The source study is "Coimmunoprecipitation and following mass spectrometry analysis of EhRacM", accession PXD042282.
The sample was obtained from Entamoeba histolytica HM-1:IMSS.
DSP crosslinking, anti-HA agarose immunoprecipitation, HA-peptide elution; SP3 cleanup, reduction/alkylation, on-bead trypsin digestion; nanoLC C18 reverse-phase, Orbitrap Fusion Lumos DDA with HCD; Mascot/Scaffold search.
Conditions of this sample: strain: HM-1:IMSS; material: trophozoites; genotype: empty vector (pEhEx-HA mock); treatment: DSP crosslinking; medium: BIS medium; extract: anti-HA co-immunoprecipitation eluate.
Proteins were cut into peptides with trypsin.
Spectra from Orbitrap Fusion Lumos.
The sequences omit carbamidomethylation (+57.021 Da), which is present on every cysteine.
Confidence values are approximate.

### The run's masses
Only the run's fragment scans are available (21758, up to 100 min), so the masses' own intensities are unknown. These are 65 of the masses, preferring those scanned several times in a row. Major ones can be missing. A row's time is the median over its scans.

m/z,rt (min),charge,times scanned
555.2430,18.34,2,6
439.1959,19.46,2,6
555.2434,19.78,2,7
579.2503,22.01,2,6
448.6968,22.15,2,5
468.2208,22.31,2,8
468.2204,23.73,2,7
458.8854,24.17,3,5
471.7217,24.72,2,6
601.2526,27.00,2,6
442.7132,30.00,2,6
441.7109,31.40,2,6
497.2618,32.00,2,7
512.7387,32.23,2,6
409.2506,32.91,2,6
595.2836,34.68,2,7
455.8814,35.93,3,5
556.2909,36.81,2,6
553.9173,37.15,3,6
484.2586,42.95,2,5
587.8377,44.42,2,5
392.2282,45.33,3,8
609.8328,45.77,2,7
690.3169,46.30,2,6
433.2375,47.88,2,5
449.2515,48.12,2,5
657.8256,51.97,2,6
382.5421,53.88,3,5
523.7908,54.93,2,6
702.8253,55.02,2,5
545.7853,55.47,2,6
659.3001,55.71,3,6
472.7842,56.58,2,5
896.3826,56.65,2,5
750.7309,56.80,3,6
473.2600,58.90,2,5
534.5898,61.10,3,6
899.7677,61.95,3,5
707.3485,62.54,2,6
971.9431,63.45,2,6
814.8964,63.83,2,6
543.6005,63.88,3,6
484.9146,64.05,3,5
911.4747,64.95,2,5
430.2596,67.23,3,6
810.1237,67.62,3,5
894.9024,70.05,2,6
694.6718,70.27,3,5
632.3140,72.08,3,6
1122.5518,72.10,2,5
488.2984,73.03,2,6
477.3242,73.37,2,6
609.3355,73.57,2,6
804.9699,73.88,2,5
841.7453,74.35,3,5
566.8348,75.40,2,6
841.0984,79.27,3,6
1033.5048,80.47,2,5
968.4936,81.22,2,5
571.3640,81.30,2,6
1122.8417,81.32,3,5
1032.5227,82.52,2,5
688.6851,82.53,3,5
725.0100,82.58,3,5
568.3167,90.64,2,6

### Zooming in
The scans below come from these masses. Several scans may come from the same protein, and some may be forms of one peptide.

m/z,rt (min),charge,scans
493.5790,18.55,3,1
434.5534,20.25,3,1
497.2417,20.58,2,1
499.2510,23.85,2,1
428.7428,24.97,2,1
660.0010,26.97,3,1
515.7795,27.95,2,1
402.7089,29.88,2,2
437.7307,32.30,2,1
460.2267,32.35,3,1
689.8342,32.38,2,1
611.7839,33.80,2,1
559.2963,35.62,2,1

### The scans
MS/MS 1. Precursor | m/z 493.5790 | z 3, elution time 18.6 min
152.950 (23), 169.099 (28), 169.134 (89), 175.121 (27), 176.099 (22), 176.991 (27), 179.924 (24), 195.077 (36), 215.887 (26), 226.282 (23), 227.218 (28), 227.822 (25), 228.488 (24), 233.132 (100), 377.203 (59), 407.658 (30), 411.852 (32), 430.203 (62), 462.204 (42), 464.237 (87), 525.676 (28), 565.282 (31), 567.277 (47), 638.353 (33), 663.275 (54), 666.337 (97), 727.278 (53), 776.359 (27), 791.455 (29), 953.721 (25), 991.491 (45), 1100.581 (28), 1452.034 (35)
Explained peaks:
377.203  y3
464.237  y4
565.282  y5
567.277  b5-H2O
666.337  y6
991.491  y9
Candidates:
* EETKPVETTSTEK: very likely, 90%

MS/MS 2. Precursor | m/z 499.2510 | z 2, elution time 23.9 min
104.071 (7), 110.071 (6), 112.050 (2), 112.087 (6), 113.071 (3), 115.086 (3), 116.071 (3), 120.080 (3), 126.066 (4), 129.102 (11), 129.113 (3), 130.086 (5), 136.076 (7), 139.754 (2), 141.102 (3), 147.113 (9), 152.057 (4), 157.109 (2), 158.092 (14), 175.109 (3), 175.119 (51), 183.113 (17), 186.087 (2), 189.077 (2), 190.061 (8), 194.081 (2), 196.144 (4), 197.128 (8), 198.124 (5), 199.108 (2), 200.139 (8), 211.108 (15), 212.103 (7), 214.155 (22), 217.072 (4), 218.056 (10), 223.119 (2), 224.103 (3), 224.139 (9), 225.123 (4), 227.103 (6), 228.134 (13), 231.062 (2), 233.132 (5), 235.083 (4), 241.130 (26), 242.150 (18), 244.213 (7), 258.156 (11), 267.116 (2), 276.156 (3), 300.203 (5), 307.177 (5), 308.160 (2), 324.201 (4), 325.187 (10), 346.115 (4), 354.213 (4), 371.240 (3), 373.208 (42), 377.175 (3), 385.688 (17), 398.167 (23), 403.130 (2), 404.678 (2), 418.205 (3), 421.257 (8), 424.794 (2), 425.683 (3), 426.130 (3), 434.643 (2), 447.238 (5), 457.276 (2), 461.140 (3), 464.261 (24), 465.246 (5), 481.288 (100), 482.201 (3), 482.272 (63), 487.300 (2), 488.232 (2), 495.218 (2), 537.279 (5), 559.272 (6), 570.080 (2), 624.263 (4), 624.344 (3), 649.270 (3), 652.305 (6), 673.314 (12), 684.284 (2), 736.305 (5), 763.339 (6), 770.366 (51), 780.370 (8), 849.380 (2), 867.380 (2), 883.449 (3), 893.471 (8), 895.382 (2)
Explained peaks:
129.102  y1-H2O
130.086  y1-NH3
147.113  y1
200.139  a2
211.108  b2-NH3
228.134  b2
276.156  y2
307.177  b3-H2O
308.160  b3-NH3
325.187  b3
373.208  y3
377.175  y7-NH3++
385.688  y7++
398.167  int. PNAD
488.232  y4
495.218  int. PNADP
559.272  y5
624.263  int. PNADPE
673.314  y6
770.366  y7
867.380  y8-NH3
Candidates:
* LNPNADPEK: near certain, 99%

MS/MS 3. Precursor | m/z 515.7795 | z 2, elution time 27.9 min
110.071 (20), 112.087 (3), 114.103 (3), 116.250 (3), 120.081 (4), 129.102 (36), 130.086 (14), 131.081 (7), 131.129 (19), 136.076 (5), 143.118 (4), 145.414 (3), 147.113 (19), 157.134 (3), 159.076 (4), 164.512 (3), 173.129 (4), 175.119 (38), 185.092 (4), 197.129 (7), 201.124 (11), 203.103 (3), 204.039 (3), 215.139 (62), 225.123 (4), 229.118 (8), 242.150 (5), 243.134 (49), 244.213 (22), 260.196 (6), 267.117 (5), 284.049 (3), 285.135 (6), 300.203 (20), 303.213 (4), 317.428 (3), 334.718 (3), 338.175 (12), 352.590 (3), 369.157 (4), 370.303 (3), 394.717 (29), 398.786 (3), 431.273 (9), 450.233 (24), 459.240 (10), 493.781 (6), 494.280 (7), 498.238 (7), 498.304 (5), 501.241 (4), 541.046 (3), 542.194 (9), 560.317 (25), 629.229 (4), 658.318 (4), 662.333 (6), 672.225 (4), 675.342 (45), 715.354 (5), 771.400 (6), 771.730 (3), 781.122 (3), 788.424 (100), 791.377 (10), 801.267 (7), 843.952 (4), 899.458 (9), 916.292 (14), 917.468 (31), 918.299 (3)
Explained peaks:
112.087  imm R-NH3
175.119  y1
201.124  int. LD-CO
215.139  a2
225.123  b2-H2O
229.118  int. LD
243.134  b2
303.213  y2
338.175  y5++
394.717  y6++
431.273  y3
450.233  y7-H2O++
459.240  y7++
560.317  y4
658.318  y5-NH3
675.342  y5
771.400  y6-NH3
788.424  y6
899.458  y7-H2O
917.468  y7
Candidates:
* LELDEQKR: near certain, 99%

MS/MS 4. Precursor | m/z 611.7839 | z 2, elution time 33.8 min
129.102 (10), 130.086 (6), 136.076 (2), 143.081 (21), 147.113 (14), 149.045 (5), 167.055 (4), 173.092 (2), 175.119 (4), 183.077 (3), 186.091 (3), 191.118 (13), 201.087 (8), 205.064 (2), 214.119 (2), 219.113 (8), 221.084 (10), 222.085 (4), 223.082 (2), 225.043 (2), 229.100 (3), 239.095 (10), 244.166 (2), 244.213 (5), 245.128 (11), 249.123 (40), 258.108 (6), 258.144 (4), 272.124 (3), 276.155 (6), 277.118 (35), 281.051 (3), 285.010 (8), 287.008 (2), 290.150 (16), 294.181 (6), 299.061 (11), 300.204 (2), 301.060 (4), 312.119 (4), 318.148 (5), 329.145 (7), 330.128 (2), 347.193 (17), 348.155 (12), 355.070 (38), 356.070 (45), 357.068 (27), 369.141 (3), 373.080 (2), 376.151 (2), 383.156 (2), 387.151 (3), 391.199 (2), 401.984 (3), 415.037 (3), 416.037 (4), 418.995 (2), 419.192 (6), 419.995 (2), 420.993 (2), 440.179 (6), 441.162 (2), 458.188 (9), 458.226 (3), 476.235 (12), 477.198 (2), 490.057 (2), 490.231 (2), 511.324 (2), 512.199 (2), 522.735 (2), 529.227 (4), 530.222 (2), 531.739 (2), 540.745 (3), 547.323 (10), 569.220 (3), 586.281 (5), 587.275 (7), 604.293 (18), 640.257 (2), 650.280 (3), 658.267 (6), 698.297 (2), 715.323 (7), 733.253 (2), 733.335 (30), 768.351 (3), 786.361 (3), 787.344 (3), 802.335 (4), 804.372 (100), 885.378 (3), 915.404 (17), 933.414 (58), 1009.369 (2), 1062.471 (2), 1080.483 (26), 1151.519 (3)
Explained peaks:
129.102  y1-H2O
130.086  y1-NH3
143.081  b2
147.113  y1
173.092  int. EA-CO
183.077  int. EA-H2O
191.118  int. AF-CO
201.087  int. EA
219.113  int. AF
249.123  int. FE-CO
258.108  int. EQ
258.144  y2-H2O
276.155  y2
277.118  int. FE
290.150  b3
312.119  int. EAE-H2O
329.145  int. AEQ
330.128  int. EAE
347.193  y3
348.155  int. AFE
369.141  int. EQE-H2O
387.151  int. EQE
391.199  a4
419.192  b4
458.188  int. EAEQ
458.226  y4-H2O
476.235  y4
477.198  int. FEAE
490.231  b5
531.739  y9-H2O++
540.745  y9++
586.281  y5-H2O
604.293  y5
715.323  y6-H2O
733.335  y6
786.361  y7-H2O
787.344  y7-NH3
804.372  y7
915.404  y8-H2O
933.414  y8
1062.471  y9-H2O
1080.483  y9
1151.519  y10
Candidates:
* AAFEAEQEAEK: near certain, 99%

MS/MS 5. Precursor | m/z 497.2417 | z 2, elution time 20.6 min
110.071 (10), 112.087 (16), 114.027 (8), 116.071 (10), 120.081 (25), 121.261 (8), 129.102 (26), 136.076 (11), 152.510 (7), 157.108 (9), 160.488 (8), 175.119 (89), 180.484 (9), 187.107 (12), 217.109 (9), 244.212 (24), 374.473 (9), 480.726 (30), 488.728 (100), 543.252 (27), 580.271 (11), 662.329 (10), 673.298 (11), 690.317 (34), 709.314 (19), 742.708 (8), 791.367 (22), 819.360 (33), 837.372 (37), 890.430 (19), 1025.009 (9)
Explained peaks:
112.087  imm R-NH3
120.081  imm F
157.108  y1-H2O
175.119  y1
488.728  precursor-NH3++
543.252  b4
580.271  y4
662.329  a5
673.298  b5-NH3
690.317  b5
709.314  y5
791.367  a6
819.360  b6
837.372  y6
Candidates:
* RQEEFER: near certain, 99%

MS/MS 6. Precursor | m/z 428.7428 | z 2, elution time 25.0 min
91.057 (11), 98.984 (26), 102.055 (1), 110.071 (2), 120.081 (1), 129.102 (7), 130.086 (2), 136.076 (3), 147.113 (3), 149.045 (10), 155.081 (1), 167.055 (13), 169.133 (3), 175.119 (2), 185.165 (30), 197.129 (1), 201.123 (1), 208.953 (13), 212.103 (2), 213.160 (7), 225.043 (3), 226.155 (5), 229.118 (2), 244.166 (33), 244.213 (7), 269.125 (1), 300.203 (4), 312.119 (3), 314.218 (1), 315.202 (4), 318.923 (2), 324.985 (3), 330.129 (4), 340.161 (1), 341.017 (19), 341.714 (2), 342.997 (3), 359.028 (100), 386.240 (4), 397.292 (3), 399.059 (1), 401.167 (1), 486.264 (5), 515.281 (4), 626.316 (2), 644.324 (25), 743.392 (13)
Explained peaks:
102.055  imm E
129.102  y1-H2O
130.086  y1-NH3
147.113  y1
185.165  a2
213.160  b2
226.155  y2-H2O
244.166  y2
312.119  int. EEA-H2O
315.202  y3
330.129  int. EEA
386.240  y4
401.167  int. EEAA
515.281  y5
626.316  y6-H2O
644.324  y6
743.392  y7
Candidates:
* IVEEAAPK: near certain, 99%

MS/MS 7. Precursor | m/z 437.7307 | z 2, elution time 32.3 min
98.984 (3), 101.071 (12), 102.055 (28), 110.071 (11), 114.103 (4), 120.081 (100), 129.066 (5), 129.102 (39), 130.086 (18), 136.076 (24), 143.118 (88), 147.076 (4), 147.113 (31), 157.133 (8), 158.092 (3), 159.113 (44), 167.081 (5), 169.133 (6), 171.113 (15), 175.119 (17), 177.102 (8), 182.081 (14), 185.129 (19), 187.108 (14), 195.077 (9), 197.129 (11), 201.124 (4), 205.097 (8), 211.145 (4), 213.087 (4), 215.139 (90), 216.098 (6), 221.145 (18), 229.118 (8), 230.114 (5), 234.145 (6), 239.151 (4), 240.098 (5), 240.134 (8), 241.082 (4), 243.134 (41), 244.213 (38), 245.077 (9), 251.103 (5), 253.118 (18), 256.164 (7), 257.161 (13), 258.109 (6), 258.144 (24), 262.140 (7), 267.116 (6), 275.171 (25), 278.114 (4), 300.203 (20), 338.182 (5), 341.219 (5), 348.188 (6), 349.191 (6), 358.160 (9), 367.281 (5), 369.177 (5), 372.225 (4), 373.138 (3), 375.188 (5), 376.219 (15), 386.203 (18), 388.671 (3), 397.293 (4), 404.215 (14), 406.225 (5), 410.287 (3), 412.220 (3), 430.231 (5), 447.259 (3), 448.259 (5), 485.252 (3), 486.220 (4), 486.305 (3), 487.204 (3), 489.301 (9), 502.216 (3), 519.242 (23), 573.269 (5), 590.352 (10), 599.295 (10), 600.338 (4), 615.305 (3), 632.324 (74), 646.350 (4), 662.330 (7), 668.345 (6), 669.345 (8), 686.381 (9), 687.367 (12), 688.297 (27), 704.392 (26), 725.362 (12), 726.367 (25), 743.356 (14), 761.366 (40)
Against scan 3, the neutral mass is about 156.10 Da lighter. Recurring here: scan 3's b2. Moved by the same mass: scan 3's y2 to 147.113 (y1 here), y3 to 275.171 (y2 here), y4 to 404.215 (y3 here), y5 to 519.242 (y4 here), y6 to 632.324 (y5 here).
Explained peaks:
101.071  imm Q
102.055  imm E
129.102  y1-H2O
130.086  y1-NH3
147.113  y1
215.139  a2
243.134  b2
257.161  y2-H2O
258.144  y2-NH3
275.171  y2
358.160  int. ELD
373.138  int. DEQ
386.203  y3-H2O
404.215  y3
486.220  int. LDEQ
487.204  int. ELDE
502.216  y4-NH3
519.242  y4
632.324  y5
743.356  y6-H2O
761.366  y6
Candidates:
* LELDEQK: near certain, 99%
Apparently also in the isolation window: GLNTLTQK (2+), giving b2 171.113, y3 376.219, y4 489.301, y5 590.352, b6 600.338, y6 704.392

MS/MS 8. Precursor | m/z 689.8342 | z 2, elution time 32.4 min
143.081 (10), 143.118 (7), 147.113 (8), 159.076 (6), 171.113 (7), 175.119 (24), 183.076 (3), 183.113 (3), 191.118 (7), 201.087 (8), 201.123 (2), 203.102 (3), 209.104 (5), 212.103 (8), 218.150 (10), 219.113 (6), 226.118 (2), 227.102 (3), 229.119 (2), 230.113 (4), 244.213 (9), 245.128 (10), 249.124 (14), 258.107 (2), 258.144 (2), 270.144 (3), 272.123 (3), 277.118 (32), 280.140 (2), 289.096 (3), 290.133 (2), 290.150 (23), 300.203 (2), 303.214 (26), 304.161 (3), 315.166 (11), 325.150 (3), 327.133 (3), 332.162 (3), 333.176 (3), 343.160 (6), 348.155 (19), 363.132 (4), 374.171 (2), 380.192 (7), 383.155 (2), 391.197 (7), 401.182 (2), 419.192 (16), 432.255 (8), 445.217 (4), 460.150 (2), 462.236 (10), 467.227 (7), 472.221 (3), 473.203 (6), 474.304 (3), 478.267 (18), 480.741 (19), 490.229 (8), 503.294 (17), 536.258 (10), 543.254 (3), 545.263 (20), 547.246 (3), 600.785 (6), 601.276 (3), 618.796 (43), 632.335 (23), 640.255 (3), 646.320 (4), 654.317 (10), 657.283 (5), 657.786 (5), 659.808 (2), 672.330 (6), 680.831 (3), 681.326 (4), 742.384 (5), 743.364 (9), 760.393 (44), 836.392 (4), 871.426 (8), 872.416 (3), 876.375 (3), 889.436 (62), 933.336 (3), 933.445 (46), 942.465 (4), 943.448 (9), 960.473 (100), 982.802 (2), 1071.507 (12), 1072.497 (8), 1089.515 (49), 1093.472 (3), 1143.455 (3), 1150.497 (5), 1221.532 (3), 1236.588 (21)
Compared with scan 4, the neutral mass is about 156.10 Da heavier. The peaks in common include that scan's b2, b3, b4 and b5. Shifted by that mass: that scan's y1 to 303.214 (y2 here), y2 to 432.255 (y3 here), y3 to 503.294 (y4 here), y4 to 632.335 (y5 here), y5 to 760.393 (y6 here).
Explained peaks:
143.081  b2
175.119  y1
183.076  int. EA-H2O
191.118  int. AF-CO
201.087  int. EA
219.113  int. AF
249.124  int. FE-CO
258.107  int. EQ
258.144  int. EK
277.118  int. FE
290.150  b3
303.214  y2
348.155  int. AFE
391.197  a4
401.182  b4-H2O
419.192  b4
432.255  y3
462.236  a5
472.221  b5-H2O
480.741  y8++
490.229  b5
503.294  y4
536.258  y9-H2O++
545.263  y9++
618.796  y10++
632.335  y5
654.317  y11++
680.831  precursor-H2O++
681.326  precursor-NH3++
742.384  y6-H2O
743.364  y6-NH3
760.393  y6
871.426  y7-H2O
872.416  y7-NH3
876.375  b8
889.436  y7
942.465  y8-H2O
943.448  y8-NH3
960.473  y8
1071.507  y9-H2O
1072.497  y9-NH3
1089.515  y9
1236.588  y10
Candidates:
* AAFEAEQEAEKR: near certain, 99%
Apparently also in the isolation window: SAAGCPSCDVVTR (2+), giving b2 159.076, b3 230.113, y4 474.304, y7 836.392, y8 933.445, y9 1093.472, y10 1150.497, y11 1221.532

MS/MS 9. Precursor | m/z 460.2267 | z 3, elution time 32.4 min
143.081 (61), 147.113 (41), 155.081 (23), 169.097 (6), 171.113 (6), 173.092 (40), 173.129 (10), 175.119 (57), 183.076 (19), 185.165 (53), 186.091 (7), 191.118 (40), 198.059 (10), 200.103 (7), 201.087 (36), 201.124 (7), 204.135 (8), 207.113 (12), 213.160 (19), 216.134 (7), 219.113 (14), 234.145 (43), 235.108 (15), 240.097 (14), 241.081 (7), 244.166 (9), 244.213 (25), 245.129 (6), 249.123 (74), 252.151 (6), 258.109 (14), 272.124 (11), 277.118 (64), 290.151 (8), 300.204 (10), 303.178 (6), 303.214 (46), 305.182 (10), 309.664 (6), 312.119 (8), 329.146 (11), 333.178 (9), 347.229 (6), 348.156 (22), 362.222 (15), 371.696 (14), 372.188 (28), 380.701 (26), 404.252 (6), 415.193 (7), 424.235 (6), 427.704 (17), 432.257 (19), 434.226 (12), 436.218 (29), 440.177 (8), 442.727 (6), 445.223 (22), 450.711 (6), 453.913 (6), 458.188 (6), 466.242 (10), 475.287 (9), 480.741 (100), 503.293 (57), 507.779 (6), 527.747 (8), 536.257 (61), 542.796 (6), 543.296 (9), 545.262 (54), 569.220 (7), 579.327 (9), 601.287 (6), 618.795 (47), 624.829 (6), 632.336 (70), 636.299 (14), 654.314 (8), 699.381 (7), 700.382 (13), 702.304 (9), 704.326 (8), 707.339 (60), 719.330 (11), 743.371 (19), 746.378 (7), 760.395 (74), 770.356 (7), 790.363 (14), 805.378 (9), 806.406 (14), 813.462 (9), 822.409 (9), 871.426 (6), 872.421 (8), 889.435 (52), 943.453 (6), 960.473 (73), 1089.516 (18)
The same neutral mass as scan 8, in a different charge state and at about the same time. The peaks in common include that scan's y6, y7, y8, y8++, y9, y9++, y10++ and y11++.
Explained peaks:
143.081  b2
173.092  int. EA-CO
175.119  y1
183.076  int. EA-H2O
191.118  int. AF-CO
201.087  int. EA
219.113  int. AF
240.097  int. EQ-H2O
249.123  int. FE-CO
252.151  y4++
258.109  int. EQ
277.118  int. FE
290.151  b3
303.214  y2
329.146  int. AEQ
348.156  int. AFE
371.696  y6-H2O++
372.188  y6-NH3++
380.701  y6++
432.257  y3
436.218  y7-H2O++
445.223  y7++
458.188  int. EAEQ
480.741  y8++
503.293  y4
536.257  y9-H2O++
545.262  y9++
618.795  y10++
632.336  y5
654.314  y11++
743.371  y6-NH3
760.395  y6
871.426  y7-H2O
889.435  y7
943.453  y8-NH3
960.473  y8
1089.516  y9
Candidates:
* AAFEAEQEAEKR: near certain, 99%
Apparently also in the isolation window: KYAAEISHAVSAK (3+), giving y1 147.113, y3 305.182, y4 404.252, y5 475.287, y7 699.381

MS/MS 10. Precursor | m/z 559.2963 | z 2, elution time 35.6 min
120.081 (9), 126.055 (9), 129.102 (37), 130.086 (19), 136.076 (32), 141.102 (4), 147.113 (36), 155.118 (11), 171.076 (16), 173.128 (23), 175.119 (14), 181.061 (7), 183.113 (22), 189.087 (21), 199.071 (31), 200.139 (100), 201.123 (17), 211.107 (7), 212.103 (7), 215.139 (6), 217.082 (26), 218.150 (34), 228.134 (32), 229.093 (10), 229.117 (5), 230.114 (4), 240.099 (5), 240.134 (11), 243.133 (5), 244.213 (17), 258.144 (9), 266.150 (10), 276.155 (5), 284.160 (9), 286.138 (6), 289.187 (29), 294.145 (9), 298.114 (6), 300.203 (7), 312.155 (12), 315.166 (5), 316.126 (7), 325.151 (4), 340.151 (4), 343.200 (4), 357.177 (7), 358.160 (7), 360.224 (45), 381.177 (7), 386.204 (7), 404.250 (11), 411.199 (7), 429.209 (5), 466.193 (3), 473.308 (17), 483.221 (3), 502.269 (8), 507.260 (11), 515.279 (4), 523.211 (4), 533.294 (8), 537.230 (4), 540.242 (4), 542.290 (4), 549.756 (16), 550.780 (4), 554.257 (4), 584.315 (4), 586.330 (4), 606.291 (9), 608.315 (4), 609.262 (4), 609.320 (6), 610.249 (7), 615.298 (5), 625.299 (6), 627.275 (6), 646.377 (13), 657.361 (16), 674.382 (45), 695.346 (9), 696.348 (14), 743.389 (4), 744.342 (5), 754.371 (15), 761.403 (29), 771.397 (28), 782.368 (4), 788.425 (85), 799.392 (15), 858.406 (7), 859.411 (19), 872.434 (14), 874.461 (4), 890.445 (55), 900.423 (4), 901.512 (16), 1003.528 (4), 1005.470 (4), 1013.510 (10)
Explained peaks:
129.102  y1-H2O
130.086  y1-NH3
147.113  y1
189.087  a2
199.071  b2-H2O
200.139  y2-H2O
201.123  y2-NH3
217.082  b2
218.150  y2
289.187  y3
298.114  int. NNS-H2O
312.155  b3-H2O
315.166  int. SIN
316.126  int. NNS
343.200  y4-NH3
360.224  y4
386.204  y8-NH3++
429.209  int. SINN
473.308  y5
540.242  b5-H2O
550.780  precursor-NH3++
627.275  b6-H2O
657.361  y7-NH3
674.382  y7
771.397  y8-NH3
788.425  y8
901.512  y9
Candidates:
* ESINNSIAAAK: near certain, 99%
Apparently also in the isolation window: NLEDIEKEK (2+), giving b2 228.134, y2 276.155, b3 357.177, y3 404.250, y4 533.294, y5 646.377, y6 761.403, y7 890.445, y8 1003.528

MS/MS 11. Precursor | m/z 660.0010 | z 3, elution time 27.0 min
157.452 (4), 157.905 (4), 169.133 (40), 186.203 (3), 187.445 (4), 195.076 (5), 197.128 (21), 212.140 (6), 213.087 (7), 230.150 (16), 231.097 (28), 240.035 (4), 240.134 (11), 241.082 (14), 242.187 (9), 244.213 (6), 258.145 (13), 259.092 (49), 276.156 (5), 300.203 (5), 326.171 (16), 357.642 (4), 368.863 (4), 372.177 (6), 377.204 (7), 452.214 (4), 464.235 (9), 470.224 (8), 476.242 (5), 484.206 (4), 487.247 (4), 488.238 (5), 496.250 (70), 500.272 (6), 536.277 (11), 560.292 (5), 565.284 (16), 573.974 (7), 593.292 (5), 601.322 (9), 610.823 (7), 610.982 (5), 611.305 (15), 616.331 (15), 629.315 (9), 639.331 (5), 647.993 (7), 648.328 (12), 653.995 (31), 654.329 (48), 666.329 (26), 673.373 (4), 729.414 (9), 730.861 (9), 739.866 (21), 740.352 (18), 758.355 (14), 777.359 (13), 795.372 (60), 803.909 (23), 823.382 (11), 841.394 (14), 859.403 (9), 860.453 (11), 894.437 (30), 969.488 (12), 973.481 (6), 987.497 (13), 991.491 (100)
Against scan 1, this peptide measures about 499.27 Da heavier. Shared peaks include scan 1's y3, y4, y5, y6 and y9.
Explained peaks:
169.133  int. PV-CO
197.128  int. PV
212.140  int. TK-H2O
230.150  int. TK
231.097  a2
241.082  b2-H2O
242.187  int. IK
258.145  y2-H2O
259.092  b2
276.156  y2
326.171  int. PVE
372.177  b3
377.204  y3
464.235  y4
487.247  y9-H2O++
488.238  int. KEET
496.250  y9++
500.272  b4
536.277  y14+++
560.292  y10++
565.284  y5
573.974  y15+++
601.322  a5
610.823  y11++
611.305  b5-H2O
629.315  b5
653.995  precursor-H2O+++
654.329  precursor-NH3+++
666.329  y6
730.861  y13-H2O++
739.866  y13++
740.352  b6-H2O
758.355  b6
777.359  y7-H2O
795.372  y7
803.909  y14++
841.394  b7-H2O
859.403  b7
860.453  y15++
894.437  y8
969.488  b8-H2O
973.481  y9-H2O
987.497  b8
991.491  y9
Candidates:
* EEIKEETKPVETTSTEK: near certain, 99%

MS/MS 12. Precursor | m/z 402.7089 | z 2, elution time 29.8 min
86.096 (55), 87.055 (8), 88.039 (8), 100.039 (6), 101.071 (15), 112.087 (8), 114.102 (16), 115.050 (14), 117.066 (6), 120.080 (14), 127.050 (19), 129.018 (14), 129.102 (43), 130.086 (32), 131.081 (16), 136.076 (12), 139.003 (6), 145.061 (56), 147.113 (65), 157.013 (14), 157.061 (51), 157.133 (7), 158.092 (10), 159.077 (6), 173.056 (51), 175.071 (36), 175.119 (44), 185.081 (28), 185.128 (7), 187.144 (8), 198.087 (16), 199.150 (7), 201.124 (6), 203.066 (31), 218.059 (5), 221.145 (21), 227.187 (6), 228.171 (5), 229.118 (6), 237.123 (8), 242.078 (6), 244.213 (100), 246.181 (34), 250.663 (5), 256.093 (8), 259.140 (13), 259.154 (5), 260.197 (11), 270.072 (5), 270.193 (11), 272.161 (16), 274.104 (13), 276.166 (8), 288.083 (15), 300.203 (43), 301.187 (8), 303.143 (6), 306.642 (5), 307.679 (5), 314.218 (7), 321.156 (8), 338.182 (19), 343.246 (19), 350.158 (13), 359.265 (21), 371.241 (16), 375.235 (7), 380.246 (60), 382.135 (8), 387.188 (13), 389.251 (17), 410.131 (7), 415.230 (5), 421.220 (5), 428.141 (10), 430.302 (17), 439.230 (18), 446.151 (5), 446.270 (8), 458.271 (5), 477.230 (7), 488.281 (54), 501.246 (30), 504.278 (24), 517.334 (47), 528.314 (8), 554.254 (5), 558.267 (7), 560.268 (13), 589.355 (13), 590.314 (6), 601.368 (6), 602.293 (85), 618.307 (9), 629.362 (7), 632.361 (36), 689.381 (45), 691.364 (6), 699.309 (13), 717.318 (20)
Explained peaks:
86.096  imm L/I
88.039  imm D
129.102  y1-H2O
130.086  y1-NH3
145.061  a2
147.113  y1
173.056  b2
260.197  y2
270.072  b3-H2O
288.083  b3
307.679  y5-H2O++
517.334  y4
632.361  y5
Candidates:
* GDDEKLK: likely, 75%

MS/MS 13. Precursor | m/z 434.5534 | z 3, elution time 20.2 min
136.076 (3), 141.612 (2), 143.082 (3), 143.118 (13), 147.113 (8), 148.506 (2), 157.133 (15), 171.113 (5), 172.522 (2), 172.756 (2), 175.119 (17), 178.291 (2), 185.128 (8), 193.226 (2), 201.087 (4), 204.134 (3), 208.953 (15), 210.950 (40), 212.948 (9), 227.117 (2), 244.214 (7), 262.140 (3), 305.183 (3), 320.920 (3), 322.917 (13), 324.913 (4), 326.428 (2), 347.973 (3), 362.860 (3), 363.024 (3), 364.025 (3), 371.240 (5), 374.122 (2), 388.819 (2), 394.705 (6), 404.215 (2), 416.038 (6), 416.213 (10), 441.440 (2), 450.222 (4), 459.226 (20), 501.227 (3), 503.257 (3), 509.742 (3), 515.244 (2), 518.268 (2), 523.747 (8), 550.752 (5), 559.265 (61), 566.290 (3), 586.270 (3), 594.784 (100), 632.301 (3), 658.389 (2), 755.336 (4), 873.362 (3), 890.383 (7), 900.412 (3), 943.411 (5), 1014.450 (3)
Explained peaks:
143.082  int. AA
157.133  a2
175.119  y1
185.128  b2
201.087  int. AE
394.705  y6++
450.222  y7-H2O++
459.226  y7++
503.257  y4
523.747  y8++
550.752  y9-NH3++
559.265  y9++
586.270  y10-NH3++
594.784  y10++
632.301  y5
900.412  y7-NH3
Candidates:
* IAAEEREQAER: near certain, 99%

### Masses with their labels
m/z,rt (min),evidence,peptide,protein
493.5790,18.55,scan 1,EETKPVETTSTEK,Uncharacterized protein (C4LUX3)
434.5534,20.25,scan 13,IAAEEREQAER,Uncharacterized protein (C4LUX3)
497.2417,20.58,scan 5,RQEEFER,Uncharacterized protein (C4LUX3)
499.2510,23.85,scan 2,LNPNADPEK,Uncharacterized protein (C4LUX3)
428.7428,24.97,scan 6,IVEEAAPK,Uncharacterized protein (C4LUX3)
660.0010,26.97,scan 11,EEIKEETKPVETTSTEK,Uncharacterized protein (C4LUX3)
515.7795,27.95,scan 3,LELDEQKR,Uncharacterized protein (C4LUX3)
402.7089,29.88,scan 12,GDDEKLK (uncertain),"Uncharacterized protein (C4LUX3), if the peptide is right"
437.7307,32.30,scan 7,LELDEQK,Uncharacterized protein (C4LUX3)
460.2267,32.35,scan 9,AAFEAEQEAEKR,Uncharacterized protein (C4LUX3)
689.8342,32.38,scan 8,AAFEAEQEAEKR,Uncharacterized protein (C4LUX3)
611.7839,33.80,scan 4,AAFEAEQEAEK,Uncharacterized protein (C4LUX3)
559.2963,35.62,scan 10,ESINNSIAAAK,Uncharacterized protein (C4LUX3)

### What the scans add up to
- Scans 1, 2, 3, 4, 5, 6, 7, 8, 9, 10, 11 and 13: 11 peptides of Uncharacterized protein (EHI_092080, C4LUX3). These scans cover residues 109-119, 135-148, 264-275, 278-288, 308-316 and 399-423 of its 482 residues. Scan 12 may belong here too.